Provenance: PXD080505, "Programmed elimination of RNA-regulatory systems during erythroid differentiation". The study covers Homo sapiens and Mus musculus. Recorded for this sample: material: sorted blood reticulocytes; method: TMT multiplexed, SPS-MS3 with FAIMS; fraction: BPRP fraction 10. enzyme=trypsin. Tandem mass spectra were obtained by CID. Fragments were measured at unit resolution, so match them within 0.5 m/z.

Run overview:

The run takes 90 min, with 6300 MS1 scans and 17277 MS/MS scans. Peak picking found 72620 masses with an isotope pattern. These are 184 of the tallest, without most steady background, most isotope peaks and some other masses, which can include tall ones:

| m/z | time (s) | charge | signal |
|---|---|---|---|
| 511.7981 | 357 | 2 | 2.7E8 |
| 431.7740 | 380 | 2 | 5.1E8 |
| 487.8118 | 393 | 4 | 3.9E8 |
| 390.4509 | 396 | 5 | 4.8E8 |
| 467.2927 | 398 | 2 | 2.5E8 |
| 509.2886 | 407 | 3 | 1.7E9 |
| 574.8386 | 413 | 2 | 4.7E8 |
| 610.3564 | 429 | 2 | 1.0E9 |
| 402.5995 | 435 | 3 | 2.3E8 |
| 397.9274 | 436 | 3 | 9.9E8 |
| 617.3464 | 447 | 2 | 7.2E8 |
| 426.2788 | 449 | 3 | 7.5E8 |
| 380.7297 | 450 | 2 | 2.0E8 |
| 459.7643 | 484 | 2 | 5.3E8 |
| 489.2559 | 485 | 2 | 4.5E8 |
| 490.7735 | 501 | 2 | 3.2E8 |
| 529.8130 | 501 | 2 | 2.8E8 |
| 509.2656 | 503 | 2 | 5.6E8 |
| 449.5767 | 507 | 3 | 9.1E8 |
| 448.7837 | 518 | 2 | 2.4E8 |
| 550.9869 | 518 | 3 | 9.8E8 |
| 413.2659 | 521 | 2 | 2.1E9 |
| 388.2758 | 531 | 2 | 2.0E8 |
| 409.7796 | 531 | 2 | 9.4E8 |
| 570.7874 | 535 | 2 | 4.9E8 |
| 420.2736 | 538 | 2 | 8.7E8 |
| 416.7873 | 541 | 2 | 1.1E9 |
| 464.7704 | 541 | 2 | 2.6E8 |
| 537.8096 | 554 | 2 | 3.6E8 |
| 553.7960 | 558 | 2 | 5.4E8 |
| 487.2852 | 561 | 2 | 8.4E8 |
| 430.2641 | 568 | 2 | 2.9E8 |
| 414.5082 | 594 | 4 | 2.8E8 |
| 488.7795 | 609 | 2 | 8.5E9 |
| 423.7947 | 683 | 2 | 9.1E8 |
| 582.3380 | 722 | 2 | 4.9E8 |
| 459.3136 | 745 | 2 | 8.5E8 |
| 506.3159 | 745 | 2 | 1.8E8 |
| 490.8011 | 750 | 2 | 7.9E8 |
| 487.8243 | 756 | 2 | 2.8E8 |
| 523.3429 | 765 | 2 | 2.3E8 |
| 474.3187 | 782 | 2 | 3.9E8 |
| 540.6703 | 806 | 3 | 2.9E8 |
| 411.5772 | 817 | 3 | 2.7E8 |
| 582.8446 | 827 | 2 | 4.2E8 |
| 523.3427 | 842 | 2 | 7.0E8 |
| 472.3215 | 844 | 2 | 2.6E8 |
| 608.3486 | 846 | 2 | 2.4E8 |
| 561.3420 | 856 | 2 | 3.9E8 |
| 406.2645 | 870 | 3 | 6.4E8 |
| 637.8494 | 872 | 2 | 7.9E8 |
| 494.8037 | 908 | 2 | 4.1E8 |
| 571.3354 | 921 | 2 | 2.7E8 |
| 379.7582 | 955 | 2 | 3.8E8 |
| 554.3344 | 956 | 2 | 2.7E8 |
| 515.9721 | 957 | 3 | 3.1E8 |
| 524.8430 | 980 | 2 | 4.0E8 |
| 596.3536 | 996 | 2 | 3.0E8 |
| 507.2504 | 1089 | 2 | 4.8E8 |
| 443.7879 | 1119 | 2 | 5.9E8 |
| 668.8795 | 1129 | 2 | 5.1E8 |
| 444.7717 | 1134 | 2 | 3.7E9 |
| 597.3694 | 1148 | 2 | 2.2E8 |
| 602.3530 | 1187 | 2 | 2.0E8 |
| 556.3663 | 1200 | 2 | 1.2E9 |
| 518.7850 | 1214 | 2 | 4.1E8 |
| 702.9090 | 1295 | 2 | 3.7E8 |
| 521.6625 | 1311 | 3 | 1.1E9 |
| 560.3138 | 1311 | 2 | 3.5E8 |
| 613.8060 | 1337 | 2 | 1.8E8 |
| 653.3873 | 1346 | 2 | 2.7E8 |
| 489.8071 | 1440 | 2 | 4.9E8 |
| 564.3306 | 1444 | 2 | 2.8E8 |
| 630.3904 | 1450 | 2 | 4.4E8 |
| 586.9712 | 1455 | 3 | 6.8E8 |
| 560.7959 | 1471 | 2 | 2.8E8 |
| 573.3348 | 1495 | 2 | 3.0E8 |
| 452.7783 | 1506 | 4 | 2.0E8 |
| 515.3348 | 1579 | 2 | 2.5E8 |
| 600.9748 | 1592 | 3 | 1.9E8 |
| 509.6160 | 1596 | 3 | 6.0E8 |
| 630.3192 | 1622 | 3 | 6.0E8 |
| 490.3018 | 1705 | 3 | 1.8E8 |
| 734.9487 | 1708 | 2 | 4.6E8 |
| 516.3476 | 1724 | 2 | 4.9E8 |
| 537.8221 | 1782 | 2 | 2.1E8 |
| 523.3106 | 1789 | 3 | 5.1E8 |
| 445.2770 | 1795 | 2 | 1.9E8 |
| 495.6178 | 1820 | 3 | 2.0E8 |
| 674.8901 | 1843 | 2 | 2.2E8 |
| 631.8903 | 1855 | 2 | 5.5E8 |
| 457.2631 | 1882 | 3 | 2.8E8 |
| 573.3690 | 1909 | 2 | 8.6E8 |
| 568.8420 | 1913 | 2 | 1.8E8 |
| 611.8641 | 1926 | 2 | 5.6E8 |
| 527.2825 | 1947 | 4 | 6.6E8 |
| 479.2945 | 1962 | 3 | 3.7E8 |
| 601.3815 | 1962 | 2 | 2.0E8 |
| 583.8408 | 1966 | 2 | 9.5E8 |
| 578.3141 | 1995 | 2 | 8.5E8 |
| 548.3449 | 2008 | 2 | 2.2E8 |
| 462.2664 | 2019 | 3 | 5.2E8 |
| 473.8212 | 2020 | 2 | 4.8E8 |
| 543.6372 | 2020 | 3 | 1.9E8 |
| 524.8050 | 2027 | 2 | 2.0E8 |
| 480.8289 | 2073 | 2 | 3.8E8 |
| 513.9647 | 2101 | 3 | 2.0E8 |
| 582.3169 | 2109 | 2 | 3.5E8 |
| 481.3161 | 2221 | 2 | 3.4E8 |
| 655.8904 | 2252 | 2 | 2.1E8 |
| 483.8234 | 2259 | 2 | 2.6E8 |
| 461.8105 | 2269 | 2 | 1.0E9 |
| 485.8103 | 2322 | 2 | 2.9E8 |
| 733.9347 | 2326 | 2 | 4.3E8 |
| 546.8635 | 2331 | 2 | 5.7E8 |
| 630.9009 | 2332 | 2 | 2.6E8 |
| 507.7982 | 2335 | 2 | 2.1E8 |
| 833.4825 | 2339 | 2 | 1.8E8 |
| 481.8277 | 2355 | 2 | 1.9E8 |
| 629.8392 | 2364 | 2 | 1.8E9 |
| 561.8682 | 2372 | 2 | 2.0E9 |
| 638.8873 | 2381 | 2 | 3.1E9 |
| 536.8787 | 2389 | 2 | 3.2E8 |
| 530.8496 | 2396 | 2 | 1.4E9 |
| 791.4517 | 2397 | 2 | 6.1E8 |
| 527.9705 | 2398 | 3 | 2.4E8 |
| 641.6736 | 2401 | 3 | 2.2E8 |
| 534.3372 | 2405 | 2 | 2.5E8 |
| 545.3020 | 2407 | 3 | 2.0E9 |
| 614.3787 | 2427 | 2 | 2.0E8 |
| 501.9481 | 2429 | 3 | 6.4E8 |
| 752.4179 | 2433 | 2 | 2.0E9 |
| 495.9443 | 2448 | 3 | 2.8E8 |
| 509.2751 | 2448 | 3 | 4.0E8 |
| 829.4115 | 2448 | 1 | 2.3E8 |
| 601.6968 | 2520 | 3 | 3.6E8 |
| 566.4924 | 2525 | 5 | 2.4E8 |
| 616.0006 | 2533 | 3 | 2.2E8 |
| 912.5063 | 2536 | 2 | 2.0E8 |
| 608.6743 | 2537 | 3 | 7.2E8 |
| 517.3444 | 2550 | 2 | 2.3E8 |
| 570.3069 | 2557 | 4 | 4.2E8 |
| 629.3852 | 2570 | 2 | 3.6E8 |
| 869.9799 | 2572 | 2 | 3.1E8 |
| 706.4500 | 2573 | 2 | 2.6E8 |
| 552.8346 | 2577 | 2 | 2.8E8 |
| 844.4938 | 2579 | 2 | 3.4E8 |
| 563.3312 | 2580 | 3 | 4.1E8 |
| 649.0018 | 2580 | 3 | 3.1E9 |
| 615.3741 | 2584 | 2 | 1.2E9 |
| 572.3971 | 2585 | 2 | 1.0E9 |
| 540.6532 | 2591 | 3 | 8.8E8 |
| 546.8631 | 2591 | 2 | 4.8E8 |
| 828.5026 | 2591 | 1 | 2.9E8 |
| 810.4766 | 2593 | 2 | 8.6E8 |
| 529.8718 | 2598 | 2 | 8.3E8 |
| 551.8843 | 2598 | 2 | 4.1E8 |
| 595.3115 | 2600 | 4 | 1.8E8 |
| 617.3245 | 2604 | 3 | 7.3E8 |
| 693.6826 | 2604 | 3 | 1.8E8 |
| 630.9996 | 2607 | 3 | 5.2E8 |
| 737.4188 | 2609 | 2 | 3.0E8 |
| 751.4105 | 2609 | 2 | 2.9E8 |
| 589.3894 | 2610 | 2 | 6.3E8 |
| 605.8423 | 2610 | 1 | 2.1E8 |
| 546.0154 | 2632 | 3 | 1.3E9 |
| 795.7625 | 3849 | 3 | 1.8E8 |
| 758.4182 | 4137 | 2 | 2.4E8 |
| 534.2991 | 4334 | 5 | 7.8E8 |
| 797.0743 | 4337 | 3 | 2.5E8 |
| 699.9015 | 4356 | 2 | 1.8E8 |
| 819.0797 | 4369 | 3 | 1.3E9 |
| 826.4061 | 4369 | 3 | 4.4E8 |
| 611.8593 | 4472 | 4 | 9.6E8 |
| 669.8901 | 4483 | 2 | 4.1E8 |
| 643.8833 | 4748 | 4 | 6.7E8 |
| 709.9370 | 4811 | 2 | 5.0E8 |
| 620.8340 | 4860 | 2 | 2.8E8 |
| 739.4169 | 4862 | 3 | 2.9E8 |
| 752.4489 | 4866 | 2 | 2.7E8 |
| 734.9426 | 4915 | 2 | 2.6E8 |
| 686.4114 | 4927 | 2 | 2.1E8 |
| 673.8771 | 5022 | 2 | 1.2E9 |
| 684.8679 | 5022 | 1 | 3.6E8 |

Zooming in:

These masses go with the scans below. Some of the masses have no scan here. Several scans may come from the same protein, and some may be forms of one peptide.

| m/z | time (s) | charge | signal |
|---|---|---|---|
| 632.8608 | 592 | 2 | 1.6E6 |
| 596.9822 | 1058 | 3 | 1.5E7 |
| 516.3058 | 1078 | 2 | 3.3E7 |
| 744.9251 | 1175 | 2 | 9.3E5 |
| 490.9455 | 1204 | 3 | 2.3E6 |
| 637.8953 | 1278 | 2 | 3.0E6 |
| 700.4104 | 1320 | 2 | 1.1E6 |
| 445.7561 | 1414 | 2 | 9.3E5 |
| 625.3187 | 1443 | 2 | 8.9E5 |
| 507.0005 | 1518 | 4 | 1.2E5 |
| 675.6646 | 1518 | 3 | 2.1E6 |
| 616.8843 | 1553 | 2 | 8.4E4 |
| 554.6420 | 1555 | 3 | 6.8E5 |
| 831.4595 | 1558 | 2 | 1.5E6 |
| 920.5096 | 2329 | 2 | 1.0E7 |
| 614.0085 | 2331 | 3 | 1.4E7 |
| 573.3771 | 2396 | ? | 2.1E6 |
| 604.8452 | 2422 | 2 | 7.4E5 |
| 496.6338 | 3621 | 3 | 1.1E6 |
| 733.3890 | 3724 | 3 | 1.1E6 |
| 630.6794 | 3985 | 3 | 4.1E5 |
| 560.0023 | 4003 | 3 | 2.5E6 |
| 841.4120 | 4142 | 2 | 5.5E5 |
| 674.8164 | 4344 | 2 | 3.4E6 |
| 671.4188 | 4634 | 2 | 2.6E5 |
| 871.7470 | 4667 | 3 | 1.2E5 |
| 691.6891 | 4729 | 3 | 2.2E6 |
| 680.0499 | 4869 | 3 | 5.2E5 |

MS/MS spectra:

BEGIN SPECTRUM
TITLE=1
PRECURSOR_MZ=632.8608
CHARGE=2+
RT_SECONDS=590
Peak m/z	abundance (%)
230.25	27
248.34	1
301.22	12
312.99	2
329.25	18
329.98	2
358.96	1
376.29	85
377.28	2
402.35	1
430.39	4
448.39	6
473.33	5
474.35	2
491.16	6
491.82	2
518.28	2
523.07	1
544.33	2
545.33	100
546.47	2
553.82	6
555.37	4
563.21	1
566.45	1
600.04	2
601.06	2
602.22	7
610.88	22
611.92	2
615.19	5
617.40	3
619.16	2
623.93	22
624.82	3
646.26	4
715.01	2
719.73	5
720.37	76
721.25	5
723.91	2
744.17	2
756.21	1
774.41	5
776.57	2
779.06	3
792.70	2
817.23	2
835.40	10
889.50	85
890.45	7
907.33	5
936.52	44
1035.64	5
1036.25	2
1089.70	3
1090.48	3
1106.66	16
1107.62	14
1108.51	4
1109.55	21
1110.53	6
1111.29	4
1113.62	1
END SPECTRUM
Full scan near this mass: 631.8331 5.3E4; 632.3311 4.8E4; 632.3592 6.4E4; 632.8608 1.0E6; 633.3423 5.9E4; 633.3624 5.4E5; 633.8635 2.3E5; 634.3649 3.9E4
Rank 1: (tmt)-VTDTQDK(tmt)
Match confidence: 99%
Source protein: Butyrophilin-like protein 10 (Btnl10, Q9JK39)
Annotated peaks: 545.33 = b3, 889.50 = b6, 376.29 = y1, 720.37 = y4, 936.52 = y6, 623.93 = parent-18(2+), 329.25 = b1, 301.22 = a1, 835.40 = y5, 890.45 = b6+i, 774.41 = b5, 473.33 = y2-18, 721.25 = y4+i, 430.39 = b2, 646.26 = b4, 546.47 = b3+i, 377.28 = y1+i, 402.35 = a2

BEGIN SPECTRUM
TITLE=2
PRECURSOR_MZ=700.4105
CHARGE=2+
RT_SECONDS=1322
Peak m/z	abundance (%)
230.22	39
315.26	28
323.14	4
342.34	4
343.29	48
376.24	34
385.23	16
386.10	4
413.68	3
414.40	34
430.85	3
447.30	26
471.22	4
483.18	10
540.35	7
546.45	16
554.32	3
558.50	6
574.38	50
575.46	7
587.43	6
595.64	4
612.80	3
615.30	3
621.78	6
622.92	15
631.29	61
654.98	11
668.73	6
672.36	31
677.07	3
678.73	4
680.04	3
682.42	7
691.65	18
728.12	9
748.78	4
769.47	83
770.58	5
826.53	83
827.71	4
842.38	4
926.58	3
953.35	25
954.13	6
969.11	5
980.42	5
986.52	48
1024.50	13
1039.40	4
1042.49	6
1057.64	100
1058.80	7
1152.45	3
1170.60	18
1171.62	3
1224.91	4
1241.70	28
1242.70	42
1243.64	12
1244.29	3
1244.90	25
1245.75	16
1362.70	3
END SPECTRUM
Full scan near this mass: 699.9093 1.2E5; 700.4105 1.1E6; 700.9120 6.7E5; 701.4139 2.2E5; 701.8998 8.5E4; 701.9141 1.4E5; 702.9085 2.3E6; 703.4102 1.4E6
Rank 1: (tmt)-IAC(cam)GPPQAK(tmt)
Match confidence: 99%
Source protein: Protein PRRC2C (Prrc2c, Q3TLH4)
Annotated peaks: 1057.64 = y8, 826.53 = y6, 769.47 = y5, 631.29 = b4, 574.38 = b3, 343.29 = b1, 986.52 = y7, 376.24 = y1, 414.40 = b2, 672.36 = y4, 315.26 = a1, 447.30 = y2, 953.35 = b7, 691.65 = parent-18(2+), 385.23 = y5(2+), 546.45 = a3, 1024.50 = b8, 1058.80 = y8+i, 770.58 = y5+i, 827.71 = y6+i

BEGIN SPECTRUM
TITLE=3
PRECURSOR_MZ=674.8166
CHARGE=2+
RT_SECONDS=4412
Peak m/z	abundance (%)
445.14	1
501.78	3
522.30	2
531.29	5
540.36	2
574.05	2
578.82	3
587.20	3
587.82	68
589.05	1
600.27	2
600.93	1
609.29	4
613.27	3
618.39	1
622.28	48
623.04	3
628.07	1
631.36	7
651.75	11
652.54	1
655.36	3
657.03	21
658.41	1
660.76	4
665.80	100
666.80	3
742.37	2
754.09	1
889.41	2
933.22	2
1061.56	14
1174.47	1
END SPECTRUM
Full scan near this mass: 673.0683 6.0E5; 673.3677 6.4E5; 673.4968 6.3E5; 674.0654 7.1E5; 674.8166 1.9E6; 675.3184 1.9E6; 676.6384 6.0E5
Rank 1: unknown

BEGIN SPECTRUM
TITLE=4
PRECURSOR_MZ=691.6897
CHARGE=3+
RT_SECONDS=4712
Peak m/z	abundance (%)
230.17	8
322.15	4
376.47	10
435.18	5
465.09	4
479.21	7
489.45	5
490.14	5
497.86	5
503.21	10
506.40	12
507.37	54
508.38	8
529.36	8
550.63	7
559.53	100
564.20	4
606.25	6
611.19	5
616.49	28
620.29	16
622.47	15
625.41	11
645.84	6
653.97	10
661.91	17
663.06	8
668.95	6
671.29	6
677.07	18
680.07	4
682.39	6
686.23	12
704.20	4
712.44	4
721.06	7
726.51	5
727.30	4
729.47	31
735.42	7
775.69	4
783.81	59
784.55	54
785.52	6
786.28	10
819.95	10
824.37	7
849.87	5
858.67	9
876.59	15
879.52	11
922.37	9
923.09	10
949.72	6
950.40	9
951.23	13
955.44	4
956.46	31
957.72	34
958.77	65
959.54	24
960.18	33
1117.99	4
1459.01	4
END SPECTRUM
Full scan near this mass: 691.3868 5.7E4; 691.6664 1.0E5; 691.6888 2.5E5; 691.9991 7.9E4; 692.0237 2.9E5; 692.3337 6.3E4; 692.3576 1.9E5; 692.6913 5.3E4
Rank 1: none found

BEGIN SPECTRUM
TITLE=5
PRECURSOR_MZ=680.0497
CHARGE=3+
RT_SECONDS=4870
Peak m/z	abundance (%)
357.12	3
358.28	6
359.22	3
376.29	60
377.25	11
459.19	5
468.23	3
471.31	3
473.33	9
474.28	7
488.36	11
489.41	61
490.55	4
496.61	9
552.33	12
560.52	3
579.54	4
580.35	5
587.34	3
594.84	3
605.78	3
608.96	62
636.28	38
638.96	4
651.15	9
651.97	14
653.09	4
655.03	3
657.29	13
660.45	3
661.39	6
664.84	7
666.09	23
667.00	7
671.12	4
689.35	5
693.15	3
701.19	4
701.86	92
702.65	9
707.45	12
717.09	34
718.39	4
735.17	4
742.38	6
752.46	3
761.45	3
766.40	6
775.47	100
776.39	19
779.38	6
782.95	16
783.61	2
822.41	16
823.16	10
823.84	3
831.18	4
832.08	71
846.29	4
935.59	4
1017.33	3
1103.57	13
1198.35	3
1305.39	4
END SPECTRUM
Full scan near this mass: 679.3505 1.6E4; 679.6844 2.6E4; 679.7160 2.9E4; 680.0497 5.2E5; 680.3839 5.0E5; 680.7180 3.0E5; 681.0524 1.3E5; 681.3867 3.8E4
Rank 1: (tmt)-GAFGVGQEQIDAFLK(tmt)
Match confidence: 99%
Source protein: CCR4-NOT transcription complex subunit 1 (Cnot1, Q6ZQ08)
Annotated peaks: 775.47 = b13(2+), 701.86 = b12(2+), 832.08 = b14(2+), 608.96 = b10(2+), 489.41 = y2, 376.29 = y1, 636.28 = y3, 666.09 = b11(2+), 822.41 = y5, 651.97 = y9-18(2+), 657.29 = b11-18(2+), 1103.57 = b9, 707.45 = y4, 552.33 = b9(2+), 488.36 = b8(2+), 377.25 = y1+i, 823.16 = b14-18(2+), 661.39 = b5, 766.40 = b13-18(2+), 935.59 = y6, 718.39 = b6, 490.55 = y2+i, 471.31 = y2-18

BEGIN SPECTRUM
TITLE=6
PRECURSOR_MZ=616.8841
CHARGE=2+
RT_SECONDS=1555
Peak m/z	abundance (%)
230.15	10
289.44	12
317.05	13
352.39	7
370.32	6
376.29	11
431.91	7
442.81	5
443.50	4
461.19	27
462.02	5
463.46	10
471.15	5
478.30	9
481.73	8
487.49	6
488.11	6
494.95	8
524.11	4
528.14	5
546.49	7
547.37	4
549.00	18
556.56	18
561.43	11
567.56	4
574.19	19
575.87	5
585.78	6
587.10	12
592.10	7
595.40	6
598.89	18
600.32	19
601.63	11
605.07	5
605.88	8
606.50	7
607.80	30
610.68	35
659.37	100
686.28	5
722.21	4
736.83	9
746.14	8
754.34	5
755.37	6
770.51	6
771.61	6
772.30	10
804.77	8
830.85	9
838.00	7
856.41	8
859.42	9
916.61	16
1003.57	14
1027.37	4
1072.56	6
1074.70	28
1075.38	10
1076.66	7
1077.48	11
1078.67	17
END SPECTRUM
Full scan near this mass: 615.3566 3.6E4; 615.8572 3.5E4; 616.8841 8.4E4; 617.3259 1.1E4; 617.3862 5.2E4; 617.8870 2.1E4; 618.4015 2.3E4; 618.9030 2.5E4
Rank 1: (tmt)-SGSLPVSK(tmt)
Match confidence: 98%
Source protein: tRNA-queuosine alpha-mannosyltransferase (Gtdc1, Q8BW56)
Annotated peaks: 659.37 = y4, 607.80 = parent-18(2+), 461.19 = b3, 574.19 = b4, 916.61 = y7, 317.05 = b1, 376.29 = y1, 463.46 = y2, 772.30 = y5, 859.42 = y6, 770.51 = b6, 755.37 = y5-17, 462.02 = b3+i, 754.34 = y5-18

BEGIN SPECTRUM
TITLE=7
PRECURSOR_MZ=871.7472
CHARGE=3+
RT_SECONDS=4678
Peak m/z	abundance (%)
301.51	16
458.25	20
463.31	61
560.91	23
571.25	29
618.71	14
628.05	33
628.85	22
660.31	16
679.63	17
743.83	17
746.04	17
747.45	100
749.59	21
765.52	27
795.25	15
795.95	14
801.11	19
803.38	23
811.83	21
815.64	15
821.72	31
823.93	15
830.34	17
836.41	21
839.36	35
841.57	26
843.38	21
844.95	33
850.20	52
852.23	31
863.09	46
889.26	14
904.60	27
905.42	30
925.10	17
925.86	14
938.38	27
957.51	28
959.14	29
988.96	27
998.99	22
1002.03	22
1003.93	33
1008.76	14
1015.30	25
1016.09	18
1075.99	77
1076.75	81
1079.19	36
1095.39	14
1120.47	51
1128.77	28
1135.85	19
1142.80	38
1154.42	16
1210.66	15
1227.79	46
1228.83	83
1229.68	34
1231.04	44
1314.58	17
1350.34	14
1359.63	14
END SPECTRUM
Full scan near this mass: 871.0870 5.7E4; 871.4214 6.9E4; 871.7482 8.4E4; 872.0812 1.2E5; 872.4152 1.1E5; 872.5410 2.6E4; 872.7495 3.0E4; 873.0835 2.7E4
Rank 1: (tmt)-VEC(cam)FPEESSALVEFC(cam)DSK(tmt), carrying a sodium ion in place of a proton (+21.982 Da) at an undetermined site
Match confidence: 90%
Source protein: Protein mono-ADP-ribosyltransferase PARP14 (Parp14, Q2EMV9)
Annotated peaks: 747.45 = y11(2+), 1075.99 = b16(2+), 463.31 = y2, 1120.47 = b7, 1142.80 = y17(2+), 938.38 = b14(2+), 765.52 = b4, 811.83 = y12(2+), 458.25 = b2, 925.10 = y14(2+), 660.31 = y9(2+)

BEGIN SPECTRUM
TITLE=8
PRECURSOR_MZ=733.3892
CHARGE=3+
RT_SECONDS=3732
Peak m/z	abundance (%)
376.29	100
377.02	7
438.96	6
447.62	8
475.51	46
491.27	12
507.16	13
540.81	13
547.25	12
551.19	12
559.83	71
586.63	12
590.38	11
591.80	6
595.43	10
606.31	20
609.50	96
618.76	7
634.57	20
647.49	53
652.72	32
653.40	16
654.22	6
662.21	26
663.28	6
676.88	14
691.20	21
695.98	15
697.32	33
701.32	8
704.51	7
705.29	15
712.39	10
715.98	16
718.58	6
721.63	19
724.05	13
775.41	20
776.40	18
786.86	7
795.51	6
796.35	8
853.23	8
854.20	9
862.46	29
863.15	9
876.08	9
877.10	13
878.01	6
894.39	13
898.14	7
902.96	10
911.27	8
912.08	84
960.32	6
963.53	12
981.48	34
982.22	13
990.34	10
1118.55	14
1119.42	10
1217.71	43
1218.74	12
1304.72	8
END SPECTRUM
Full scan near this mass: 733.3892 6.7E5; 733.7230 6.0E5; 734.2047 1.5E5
Rank 1: (tmt)-AFVDLTNQVSC(cam)SGDVK(tmt)
Match confidence: 99%
Source protein: Phosphoacetylglucosamine mutase (Pgm3, Q9CYR6)
Annotated peaks: 376.29 = y1, 609.50 = b9(2+), 912.08 = b15(2+), 559.83 = b8(2+), 647.49 = y4, 475.51 = y2, 1217.71 = b9, 981.48 = y7, 652.72 = b10(2+), 862.46 = b14(2+), 662.21 = y10(2+) or b4, 775.41 = b5, 1118.55 = b8, 540.81 = y8(2+), 724.05 = b11-18(2+), 894.39 = y6, 963.53 = y7-18, 547.25 = b3, 1218.74 = b9+i, 491.27 = y7(2+), 590.38 = y3, 712.39 = y11(2+), 902.96 = b15-18(2+), 1119.42 = b8+i, 876.08 = y14(2+), 1304.72 = b10

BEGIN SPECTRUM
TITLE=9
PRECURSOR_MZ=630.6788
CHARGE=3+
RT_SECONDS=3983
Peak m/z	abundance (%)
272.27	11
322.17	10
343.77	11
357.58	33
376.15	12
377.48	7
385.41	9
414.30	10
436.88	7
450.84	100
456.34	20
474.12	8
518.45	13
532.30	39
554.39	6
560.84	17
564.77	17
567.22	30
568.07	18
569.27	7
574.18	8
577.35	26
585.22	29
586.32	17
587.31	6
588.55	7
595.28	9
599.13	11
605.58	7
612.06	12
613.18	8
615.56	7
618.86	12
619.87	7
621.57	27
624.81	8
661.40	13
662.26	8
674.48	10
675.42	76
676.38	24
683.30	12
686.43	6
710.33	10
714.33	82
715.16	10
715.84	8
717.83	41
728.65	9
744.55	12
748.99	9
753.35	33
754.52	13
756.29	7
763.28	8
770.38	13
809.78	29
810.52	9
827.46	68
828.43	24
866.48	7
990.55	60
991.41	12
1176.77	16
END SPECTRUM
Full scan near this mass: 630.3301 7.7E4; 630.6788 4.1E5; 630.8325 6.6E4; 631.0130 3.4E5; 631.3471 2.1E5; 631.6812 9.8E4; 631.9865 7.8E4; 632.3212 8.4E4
Rank 1: (tmt)-ALYHWYGSNLALPR
Match confidence: 99%
Source protein: Ubiquitin carboxyl-terminal hydrolase 32 (Usp32, F8VPZ3)
Annotated peaks: 450.84 = b5(2+), 714.33 = b4, 827.46 = y8, 990.55 = y9, 717.83 = b10(2+), 532.30 = b6(2+), 357.58 = b4(2+), 753.35 = b11(2+), 577.35 = b3, 828.43 = y8+i, 456.34 = y4, 560.84 = b7(2+), 1176.77 = y10, 661.40 = b9(2+), 770.38 = y7, 744.55 = b11-18(2+), 991.41 = y9+i, 683.30 = y6, 272.27 = y2, 715.16 = b4+i, 414.30 = b2 or y8(2+), 595.28 = b8-18(2+), 385.41 = y3, 624.81 = parent-18(3+), 686.43 = a4

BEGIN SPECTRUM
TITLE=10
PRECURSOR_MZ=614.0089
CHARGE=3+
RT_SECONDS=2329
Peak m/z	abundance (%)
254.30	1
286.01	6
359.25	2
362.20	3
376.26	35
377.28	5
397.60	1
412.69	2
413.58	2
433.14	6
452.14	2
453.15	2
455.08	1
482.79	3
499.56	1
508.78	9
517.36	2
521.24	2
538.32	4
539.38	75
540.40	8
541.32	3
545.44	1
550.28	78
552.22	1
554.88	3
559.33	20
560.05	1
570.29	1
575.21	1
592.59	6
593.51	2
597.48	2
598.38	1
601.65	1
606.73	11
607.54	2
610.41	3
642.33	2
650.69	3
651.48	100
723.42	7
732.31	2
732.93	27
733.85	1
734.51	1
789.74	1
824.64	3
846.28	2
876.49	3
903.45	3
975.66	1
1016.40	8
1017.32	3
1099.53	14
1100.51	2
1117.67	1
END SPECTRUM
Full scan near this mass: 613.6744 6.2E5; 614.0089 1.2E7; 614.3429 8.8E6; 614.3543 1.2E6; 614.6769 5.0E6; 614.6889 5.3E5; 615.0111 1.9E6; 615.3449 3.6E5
Rank 1: (tmt)-EEQTEGITIAYK(tmt)
Match confidence: 99%
Source protein: Protein IL-40 (Q9CX63)
Annotated peaks: 651.48 = b10(2+), 550.28 = b8-18(2+), 539.38 = y2, 376.26 = y1, 559.33 = b8(2+), 1099.53 = b8-18, 606.73 = b9-18(2+), 508.78 = b7(2+), 540.40 = y2+i, 1016.40 = b7, 723.42 = y4, 377.28 = y1+i, 903.45 = b6, 824.64 = y5, 1017.32 = b7+i, 610.41 = y3, 362.20 = y4(2+), 452.14 = b6(2+), 412.69 = y5(2+), 642.33 = b10-18(2+)

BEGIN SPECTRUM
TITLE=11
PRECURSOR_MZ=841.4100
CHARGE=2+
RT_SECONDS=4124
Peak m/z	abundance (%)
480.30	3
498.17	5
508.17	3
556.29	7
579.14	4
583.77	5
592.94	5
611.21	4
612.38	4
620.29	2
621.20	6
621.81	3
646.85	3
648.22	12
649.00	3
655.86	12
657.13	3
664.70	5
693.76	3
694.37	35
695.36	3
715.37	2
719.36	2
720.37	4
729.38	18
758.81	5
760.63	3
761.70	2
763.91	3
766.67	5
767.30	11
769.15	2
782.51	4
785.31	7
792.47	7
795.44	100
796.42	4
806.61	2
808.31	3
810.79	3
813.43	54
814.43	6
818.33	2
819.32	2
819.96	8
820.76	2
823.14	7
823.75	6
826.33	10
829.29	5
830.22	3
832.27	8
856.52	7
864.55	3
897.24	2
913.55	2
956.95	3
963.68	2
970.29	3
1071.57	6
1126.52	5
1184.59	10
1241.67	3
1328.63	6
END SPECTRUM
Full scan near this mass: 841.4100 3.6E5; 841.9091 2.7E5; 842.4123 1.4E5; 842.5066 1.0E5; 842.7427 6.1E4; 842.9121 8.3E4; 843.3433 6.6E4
Rank 1: (tmt)-YYTQAGGTLGSFGM
Match confidence: 99%
Source protein: Gamma-tubulin complex component 4 (Tubgcp4, Q9D4F8)
Annotated peaks: 767.30 = b4-18, 826.33 = y9, 1184.59 = b9, 832.27 = parent-18(2+), 785.31 = b4, 856.52 = b5, 556.29 = b2, 1071.57 = b8, 1328.63 = b11, 498.17 = y5, 1126.52 = y12, 611.21 = y6, 808.31 = y9-18, 1241.67 = b10, 913.55 = b6

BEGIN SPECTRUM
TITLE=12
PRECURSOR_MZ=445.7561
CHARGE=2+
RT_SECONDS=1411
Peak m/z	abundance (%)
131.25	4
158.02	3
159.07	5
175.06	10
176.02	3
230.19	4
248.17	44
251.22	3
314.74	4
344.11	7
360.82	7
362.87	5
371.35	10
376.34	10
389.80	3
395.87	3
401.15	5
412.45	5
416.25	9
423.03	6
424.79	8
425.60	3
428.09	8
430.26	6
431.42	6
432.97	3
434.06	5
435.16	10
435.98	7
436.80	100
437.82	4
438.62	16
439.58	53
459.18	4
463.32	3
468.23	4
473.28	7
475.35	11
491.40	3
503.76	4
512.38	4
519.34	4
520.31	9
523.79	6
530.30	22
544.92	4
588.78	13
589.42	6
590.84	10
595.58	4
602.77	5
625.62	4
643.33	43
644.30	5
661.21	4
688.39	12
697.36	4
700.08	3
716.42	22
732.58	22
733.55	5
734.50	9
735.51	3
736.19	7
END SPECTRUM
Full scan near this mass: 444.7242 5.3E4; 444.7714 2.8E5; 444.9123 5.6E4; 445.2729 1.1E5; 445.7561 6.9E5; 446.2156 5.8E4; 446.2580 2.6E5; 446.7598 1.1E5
Rank 1: none found

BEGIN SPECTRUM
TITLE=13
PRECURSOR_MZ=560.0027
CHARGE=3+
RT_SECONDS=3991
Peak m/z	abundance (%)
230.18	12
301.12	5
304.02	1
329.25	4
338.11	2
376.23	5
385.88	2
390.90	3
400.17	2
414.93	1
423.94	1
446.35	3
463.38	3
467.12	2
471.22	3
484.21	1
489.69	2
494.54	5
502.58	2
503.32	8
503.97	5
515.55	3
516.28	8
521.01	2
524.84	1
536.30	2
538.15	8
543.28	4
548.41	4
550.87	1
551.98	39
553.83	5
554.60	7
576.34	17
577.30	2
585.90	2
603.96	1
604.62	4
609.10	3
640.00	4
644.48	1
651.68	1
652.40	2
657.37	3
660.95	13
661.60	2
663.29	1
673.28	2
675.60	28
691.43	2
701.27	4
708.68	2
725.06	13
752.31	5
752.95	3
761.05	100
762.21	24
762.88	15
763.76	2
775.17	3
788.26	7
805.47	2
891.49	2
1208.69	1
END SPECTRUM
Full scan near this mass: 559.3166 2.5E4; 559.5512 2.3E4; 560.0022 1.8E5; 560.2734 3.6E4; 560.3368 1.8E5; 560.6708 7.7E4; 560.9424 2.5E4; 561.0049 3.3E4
Rank 1: no peptide assigned

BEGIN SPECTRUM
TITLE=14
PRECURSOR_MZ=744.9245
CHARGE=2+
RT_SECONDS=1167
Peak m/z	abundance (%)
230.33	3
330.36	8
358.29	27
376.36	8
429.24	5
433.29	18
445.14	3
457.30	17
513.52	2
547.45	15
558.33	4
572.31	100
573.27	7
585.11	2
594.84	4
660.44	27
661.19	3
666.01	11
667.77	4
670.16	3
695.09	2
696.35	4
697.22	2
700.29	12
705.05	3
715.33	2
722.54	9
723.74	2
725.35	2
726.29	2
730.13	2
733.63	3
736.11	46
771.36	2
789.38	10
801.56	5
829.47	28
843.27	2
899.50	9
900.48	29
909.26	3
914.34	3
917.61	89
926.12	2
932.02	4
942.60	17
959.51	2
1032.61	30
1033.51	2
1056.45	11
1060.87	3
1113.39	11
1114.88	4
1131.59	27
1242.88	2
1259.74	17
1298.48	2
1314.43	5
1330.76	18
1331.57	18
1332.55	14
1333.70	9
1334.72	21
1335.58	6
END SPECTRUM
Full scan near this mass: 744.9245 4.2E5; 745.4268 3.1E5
Rank 1: (tmt)-QVDQELNGK(tmt)
Match confidence: 99%
Source protein: CRAL-TRIO domain-containing protein (Bnip2, Q3TWC8)
Annotated peaks: 572.31 = b3, 917.61 = y6, 736.11 = parent-18(2+), 1032.61 = y7, 900.48 = y6-17, 829.47 = b5, 358.29 = b1, 1131.59 = y8, 660.44 = y4, 433.29 = y2, 942.60 = b6, 457.30 = b2, 547.45 = y3, 700.29 = b4, 1113.39 = b8, 1056.45 = b7, 789.38 = y5, 899.50 = y6-18, 330.36 = a1, 376.36 = y1, 573.27 = b3+i, 429.24 = a2, 771.36 = y5-18, 1033.51 = y7+i

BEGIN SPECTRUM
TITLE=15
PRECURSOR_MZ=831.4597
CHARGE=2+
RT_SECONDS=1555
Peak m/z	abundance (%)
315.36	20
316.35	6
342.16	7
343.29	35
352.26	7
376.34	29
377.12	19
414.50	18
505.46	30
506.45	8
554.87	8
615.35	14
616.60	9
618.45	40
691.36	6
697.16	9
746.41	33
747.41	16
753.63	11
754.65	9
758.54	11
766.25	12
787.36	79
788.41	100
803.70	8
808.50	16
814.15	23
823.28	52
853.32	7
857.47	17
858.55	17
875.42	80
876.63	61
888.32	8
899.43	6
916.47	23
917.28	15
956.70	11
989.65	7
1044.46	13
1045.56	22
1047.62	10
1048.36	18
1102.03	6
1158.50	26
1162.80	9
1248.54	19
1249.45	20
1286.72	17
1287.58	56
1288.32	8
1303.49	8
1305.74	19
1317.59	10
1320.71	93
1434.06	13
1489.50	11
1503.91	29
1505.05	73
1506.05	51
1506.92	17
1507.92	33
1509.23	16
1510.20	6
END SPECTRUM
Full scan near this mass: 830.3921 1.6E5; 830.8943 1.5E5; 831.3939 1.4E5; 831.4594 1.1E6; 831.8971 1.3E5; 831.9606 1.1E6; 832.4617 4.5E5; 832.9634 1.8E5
Rank 1: (tmt)-IASNGDEQLEK(tmt)
Match confidence: 99%
Source protein: Rab GTPase-activating protein 1-like (Rabgap1l, A6H6A9)
Annotated peaks: 875.42 = y5, 787.36 = b6, 823.28 = parent-17(2+), 618.45 = y3, 343.29 = b1, 746.41 = y4, 505.46 = y2, 376.34 = y1, 916.47 = b7, 315.36 = a1, 1248.54 = y9, 414.50 = b2, 857.47 = y5-18, 1286.72 = b10, 747.41 = y4+i, 917.28 = b7+i, 615.35 = b4, 1044.46 = b8, 1047.62 = y7, 506.45 = y2+i, 899.43 = b7-17

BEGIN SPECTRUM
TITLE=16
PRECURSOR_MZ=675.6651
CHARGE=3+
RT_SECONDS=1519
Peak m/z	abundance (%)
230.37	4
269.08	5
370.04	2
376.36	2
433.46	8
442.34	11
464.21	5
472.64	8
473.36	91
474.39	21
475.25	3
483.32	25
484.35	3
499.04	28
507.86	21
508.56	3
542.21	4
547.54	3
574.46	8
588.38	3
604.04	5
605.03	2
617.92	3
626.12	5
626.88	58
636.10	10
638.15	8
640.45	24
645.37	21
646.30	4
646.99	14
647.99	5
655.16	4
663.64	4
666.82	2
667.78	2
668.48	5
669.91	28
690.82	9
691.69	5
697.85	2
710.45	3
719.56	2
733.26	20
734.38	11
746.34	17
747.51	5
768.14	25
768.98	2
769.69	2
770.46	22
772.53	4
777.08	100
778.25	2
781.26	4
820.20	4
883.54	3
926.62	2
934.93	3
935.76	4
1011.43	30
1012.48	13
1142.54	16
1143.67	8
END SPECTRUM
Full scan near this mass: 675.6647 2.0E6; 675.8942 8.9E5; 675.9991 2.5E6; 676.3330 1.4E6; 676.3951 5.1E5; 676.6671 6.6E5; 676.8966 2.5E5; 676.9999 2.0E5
Rank 1: (tmt)-AYPGDYDMHTGDPK(tmt)
Match confidence: 99%
Source protein: Eukaryotic translation initiation factor 3 subunit L (Eif3l, Q8QZY1)
Annotated peaks: 777.08 = b12(2+), 473.36 = y2, 1011.43 = b7, 669.91 = parent-18(3+), 640.45 = b9(2+), 507.86 = y7(2+), 474.39 = y2+i, 645.37 = y4, 733.26 = b5, 746.34 = y5, 1142.54 = b8, 646.99 = y9(2+), 1012.48 = b7+i, 442.34 = y6(2+), 734.38 = b5+i, 690.82 = b10(2+), 1143.67 = b8+i, 747.51 = y5+i, 464.21 = b2, 781.26 = y12(2+), 646.30 = y4+i, 883.54 = y6, 588.38 = y3, 376.36 = y1

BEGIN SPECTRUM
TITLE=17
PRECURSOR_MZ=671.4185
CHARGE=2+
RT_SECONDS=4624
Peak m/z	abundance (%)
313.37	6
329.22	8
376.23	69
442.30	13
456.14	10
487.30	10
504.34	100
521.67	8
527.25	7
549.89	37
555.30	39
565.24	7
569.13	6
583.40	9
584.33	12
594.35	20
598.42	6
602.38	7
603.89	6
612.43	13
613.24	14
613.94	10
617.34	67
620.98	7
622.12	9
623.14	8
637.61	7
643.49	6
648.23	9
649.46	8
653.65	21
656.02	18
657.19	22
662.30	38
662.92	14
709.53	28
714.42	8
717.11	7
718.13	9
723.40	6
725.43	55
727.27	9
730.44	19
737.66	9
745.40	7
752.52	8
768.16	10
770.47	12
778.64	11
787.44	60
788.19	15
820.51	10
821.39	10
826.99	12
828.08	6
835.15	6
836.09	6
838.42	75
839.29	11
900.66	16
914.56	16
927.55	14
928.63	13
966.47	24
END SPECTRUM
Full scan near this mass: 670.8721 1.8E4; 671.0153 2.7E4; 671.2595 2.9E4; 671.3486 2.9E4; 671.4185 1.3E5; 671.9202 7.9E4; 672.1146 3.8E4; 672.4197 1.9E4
Rank 1: DAIAALGLLQK(tmt)
Match confidence: 99%
Source protein: CCR4-NOT transcription complex subunit 1 (Cnot1, Q6ZQ08)
Annotated peaks: 504.34 = y2, 838.42 = b9, 376.23 = y1, 617.34 = y3, 787.44 = y5, 725.43 = b8, 555.30 = b6, 662.30 = parent-18(2+), 966.47 = b10, 594.35 = b7-18, 730.44 = y4, 900.66 = y6, 612.43 = b7, 442.30 = b5, 770.47 = y5-17, 839.29 = b9+i, 613.94 = y10(2+), 820.51 = b9-18, 487.30 = y2-17, 527.25 = a6

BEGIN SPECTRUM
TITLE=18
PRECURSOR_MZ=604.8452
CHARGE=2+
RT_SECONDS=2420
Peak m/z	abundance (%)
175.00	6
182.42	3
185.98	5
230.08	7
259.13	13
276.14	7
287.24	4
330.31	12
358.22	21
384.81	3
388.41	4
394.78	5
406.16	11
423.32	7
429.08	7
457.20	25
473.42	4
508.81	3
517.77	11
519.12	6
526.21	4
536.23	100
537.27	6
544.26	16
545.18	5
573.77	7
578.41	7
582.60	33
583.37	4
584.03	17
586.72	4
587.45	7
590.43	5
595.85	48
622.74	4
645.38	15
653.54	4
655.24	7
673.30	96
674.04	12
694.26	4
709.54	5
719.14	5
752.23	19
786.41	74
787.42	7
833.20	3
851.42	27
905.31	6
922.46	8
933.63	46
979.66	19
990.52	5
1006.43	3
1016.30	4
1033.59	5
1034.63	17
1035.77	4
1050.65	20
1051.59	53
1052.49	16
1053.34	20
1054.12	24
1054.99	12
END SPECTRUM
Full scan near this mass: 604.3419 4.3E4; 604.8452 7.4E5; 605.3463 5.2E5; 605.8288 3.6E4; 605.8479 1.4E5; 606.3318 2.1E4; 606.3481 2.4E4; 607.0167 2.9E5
Rank 1: (tmt)-GAVSELFTR
Match confidence: 99%
Source protein: Hydroxymethylglutaryl-CoA lyase, mitochondrial (Hmgcl, P38060)
Annotated peaks: 536.23 = y4, 673.30 = b5, 786.41 = b6, 595.85 = parent-18(2+), 933.63 = b7, 851.42 = y7, 457.20 = b3, 358.22 = b2, 752.23 = y6, 1034.63 = b8, 544.26 = b4, 259.13 = a1 or y2-17, 330.31 = a2, 406.16 = y3-17, 922.46 = y8, 787.42 = b6+i, 655.24 = b5-18, 423.32 = y3, 276.14 = y2, 175.00 = y1, 537.27 = y4+i, 545.18 = b4+i, 287.24 = b1, 1035.77 = b8+i, 526.21 = b4-18

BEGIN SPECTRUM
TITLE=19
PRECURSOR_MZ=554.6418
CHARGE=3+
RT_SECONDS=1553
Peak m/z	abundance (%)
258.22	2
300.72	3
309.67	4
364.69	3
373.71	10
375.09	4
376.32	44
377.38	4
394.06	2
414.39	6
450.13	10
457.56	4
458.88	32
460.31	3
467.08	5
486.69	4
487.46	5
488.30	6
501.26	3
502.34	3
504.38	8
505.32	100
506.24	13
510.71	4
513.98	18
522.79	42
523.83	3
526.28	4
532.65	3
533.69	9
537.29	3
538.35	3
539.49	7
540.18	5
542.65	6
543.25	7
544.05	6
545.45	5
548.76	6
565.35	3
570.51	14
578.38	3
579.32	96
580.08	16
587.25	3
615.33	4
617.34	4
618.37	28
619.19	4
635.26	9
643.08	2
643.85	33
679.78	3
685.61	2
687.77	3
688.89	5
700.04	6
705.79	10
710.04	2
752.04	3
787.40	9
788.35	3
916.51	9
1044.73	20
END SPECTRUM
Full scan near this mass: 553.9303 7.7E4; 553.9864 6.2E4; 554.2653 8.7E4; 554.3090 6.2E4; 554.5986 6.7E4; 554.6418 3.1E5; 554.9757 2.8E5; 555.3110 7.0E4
Same neutral mass as scan 15, at another charge and at about the same time. Shared peaks include that scan's b2, b4, b6, b7, y1, y2 and y3.
Rank 1: (tmt)-IASNGDEQLEK(tmt)
Match confidence: 99%
Source protein: Rab GTPase-activating protein 1-like (Rabgap1l, A6H6A9)
Annotated peaks: 505.32 = y2, 579.32 = b9(2+), 376.32 = y1, 522.79 = b8(2+), 643.85 = b10(2+), 458.88 = b7(2+), 618.37 = y3, 513.98 = b8-18(2+), 570.51 = b9-18(2+), 506.24 = y2+i, 373.71 = y4(2+), 916.51 = b7, 787.40 = b6, 414.39 = b2, 488.30 = y2-17, 615.33 = b4, 377.38 = y1+i, 619.19 = y3+i, 501.26 = b3, 788.35 = b6+i

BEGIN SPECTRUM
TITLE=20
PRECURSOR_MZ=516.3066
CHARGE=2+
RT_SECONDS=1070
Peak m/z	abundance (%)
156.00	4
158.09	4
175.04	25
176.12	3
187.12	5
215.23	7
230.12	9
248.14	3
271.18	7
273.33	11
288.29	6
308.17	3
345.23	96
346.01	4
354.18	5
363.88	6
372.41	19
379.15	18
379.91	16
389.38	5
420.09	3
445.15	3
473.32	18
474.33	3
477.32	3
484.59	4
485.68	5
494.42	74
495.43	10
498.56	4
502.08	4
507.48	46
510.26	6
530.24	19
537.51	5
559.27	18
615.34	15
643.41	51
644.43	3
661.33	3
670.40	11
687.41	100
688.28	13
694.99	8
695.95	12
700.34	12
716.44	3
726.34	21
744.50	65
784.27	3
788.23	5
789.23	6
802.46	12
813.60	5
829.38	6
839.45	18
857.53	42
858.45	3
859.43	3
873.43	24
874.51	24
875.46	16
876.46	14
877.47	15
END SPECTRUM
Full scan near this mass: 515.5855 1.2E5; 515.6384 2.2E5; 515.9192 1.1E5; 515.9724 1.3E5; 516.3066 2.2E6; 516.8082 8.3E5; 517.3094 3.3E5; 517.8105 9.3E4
Rank 1: (tmt)-DQGITLR
Match confidence: 95%
Source protein: Cyclin-D1-binding protein 1 (Ccndbp1, Q3TVC7)
Annotated peaks: 687.41 = y6, 345.23 = b1, 744.50 = b5, 643.41 = b4, 507.48 = parent-18(2+), 857.53 = b6, 175.04 = y1, 726.34 = b5-18, 530.24 = b3, 839.45 = b6-18, 559.27 = y5, 473.32 = b2, 688.28 = y6+i, 670.40 = y6-17, 288.29 = y2, 389.38 = y3, 158.09 = y1-17, 474.33 = b2+i, 716.44 = a5, 858.45 = b6+i, 644.43 = b4+i

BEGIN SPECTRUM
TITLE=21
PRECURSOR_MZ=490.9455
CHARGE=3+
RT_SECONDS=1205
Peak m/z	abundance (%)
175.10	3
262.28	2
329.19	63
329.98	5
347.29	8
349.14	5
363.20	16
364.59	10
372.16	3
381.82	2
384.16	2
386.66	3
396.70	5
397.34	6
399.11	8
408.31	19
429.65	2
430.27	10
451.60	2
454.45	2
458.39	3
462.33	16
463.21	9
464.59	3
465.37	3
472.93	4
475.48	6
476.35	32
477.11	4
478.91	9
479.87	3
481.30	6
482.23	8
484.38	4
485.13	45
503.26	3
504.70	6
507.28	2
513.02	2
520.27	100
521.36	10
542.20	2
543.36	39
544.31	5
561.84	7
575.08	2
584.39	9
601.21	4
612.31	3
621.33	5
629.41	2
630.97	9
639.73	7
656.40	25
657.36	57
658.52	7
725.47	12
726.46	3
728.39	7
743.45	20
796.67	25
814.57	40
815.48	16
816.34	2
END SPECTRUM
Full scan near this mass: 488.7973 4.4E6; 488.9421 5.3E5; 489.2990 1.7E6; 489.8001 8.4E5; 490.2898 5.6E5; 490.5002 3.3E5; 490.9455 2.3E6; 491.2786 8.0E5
Rank 1: (tmt)-SILISAHGNSSR
Match confidence: 99%
Source protein: Bisphosphoglycerate mutase (Bpgm, P15327)
Annotated peaks: 520.27 = y5, 329.19 = y6(2+), 657.36 = y6, 485.13 = parent-18(3+), 814.57 = b6, 543.36 = b3, 476.35 = b7(2+), 656.40 = b4, 743.45 = b5, 815.48 = b6+i, 725.47 = b5-18, 364.59 = y7(2+), 430.27 = b2, 463.21 = y4, 728.39 = y7, 658.52 = y6+i, 561.84 = b9(2+), 349.14 = y3, 544.31 = b3+i, 175.10 = y1, 726.46 = b5-18+i, 503.26 = y5-17, 262.28 = y2

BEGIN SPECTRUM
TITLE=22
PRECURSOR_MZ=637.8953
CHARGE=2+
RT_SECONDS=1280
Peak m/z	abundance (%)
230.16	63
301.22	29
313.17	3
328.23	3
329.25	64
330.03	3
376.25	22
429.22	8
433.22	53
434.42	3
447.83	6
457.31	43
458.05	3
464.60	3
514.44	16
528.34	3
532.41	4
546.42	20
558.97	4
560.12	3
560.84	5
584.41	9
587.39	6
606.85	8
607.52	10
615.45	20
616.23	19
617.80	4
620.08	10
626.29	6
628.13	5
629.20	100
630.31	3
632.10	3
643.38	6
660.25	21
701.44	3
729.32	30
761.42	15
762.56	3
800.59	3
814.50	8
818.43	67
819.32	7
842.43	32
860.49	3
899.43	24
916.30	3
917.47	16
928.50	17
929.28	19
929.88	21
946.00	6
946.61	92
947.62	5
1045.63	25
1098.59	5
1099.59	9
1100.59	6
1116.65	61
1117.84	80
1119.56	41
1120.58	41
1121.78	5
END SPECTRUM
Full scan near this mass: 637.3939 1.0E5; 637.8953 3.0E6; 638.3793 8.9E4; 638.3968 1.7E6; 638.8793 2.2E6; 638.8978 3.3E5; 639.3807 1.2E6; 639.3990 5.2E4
Rank 1: (tmt)-VQGTNLGK(tmt)
Match confidence: 99%
Source protein: Ribosomal protein S6 kinase beta-2 (Rps6kb2, Q9Z1M4)
Annotated peaks: 629.20 = parent-18(2+), 946.61 = y7, 818.43 = y6, 329.25 = b1, 433.22 = y2, 457.31 = b2, 842.43 = b6, 729.32 = b5, 301.22 = a1, 899.43 = b7, 376.25 = y1, 660.25 = y4, 615.45 = b4, 546.42 = y3, 928.50 = y7-18, 514.44 = b3, 761.42 = y5, 814.50 = a6, 429.22 = a2, 819.32 = y6+i, 643.38 = y4-17, 587.39 = a4, 947.62 = y7+i, 762.56 = y5+i, 701.44 = a5, 528.34 = y3-18

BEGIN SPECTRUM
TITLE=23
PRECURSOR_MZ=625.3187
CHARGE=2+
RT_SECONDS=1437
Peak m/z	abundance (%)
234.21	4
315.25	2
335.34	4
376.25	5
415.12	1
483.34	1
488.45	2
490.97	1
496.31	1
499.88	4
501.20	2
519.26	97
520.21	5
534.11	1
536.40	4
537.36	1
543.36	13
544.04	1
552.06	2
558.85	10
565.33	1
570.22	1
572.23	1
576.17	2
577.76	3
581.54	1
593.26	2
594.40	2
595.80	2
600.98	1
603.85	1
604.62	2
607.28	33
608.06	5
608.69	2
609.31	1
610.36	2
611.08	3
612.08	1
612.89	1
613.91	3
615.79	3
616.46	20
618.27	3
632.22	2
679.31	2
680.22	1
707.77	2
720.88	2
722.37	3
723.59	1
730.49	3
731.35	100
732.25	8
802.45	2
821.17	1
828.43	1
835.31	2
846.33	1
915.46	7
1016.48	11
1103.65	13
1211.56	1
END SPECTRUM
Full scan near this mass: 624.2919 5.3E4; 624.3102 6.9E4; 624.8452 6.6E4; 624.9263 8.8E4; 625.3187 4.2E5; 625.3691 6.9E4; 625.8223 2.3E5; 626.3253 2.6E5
Rank 1: (tmt)-EQMLPSTSQ
Match confidence: 98%
Source protein: Acylglycerol kinase, mitochondrial (Agk, Q9ESW4)
Annotated peaks: 731.35 = b4, 519.26 = y5, 616.46 = parent-18(2+), 1103.65 = b8, 1016.48 = b7, 732.25 = b4+i, 915.46 = b6, 520.21 = y5+i, 234.21 = y2, 335.34 = y3, 618.27 = b3, 501.20 = y5-18

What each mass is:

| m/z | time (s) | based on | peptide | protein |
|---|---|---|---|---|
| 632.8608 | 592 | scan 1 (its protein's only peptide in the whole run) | (tmt)-VTDTQDK(tmt) | Btnl10 (rests on one peptide) |
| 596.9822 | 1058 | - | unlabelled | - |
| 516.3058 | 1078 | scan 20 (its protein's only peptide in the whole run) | (tmt)-DQGITLR | Ccndbp1 (rests on one peptide) |
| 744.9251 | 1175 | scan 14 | (tmt)-QVDQELNGK(tmt) | Bnip2 |
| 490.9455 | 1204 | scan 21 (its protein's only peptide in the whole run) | (tmt)-SILISAHGNSSR | Bpgm (rests on one peptide) |
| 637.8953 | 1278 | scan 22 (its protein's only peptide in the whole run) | (tmt)-VQGTNLGK(tmt) | Rps6kb2 (rests on one peptide) |
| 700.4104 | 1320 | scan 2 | (tmt)-IAC(cam)GPPQAK(tmt) | Prrc2c |
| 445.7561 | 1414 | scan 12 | unlabelled | - |
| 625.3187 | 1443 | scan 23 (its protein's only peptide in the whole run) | (tmt)-EQMLPSTSQ | Agk (rests on one peptide) |
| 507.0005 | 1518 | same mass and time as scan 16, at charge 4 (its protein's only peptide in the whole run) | (tmt)-AYPGDYDMHTGDPK(tmt) | Eif3l (rests on one peptide) |
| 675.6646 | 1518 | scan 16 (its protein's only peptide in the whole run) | (tmt)-AYPGDYDMHTGDPK(tmt) | Eif3l (rests on one peptide) |
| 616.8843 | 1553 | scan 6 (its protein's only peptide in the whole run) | (tmt)-SGSLPVSK(tmt) | Gtdc1 (rests on one peptide) |
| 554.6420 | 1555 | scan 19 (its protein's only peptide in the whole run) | (tmt)-IASNGDEQLEK(tmt) | Rabgap1l (rests on one peptide) |
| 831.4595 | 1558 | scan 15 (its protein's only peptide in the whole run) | (tmt)-IASNGDEQLEK(tmt) | Rabgap1l (rests on one peptide) |
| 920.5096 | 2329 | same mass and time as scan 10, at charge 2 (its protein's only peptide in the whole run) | (tmt)-EEQTEGITIAYK(tmt) | Protein IL-40 (Q9CX63) (rests on one peptide) |
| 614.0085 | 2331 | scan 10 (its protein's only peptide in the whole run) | (tmt)-EEQTEGITIAYK(tmt) | Protein IL-40 (Q9CX63) (rests on one peptide) |
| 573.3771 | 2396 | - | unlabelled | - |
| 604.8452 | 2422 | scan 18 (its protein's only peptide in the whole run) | (tmt)-GAVSELFTR | Hmgcl (rests on one peptide) |
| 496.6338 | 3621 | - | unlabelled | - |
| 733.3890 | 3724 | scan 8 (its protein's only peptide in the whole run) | (tmt)-AFVDLTNQVSC(cam)SGDVK(tmt) | Pgm3 (rests on one peptide) |
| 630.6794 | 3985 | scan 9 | (tmt)-ALYHWYGSNLALPR | Usp32 |
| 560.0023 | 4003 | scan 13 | unlabelled | - |
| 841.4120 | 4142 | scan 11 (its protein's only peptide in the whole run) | (tmt)-YYTQAGGTLGSFGM | Tubgcp4 (rests on one peptide) |
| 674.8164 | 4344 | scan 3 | unlabelled | - |
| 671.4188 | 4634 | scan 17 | DAIAALGLLQK(tmt) | Cnot1 |
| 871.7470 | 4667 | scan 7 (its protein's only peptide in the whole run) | (tmt)-VEC(cam)FPEESSALVEFC(cam)DSK(tmt) with a sodium ion in place of a proton (+21.982 Da); the site is not settled | Parp14 (rests on one peptide) |
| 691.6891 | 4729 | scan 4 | unlabelled | - |
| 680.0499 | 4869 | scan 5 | (tmt)-GAFGVGQEQIDAFLK(tmt) | Cnot1 |

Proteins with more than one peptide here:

- Scans 5 and 17: 2 peptides of CCR4-NOT transcription complex subunit 1 (Cnot1, Q6ZQ08). These scans cover residues 194-208 and 1653-1663 of its 2375 residues.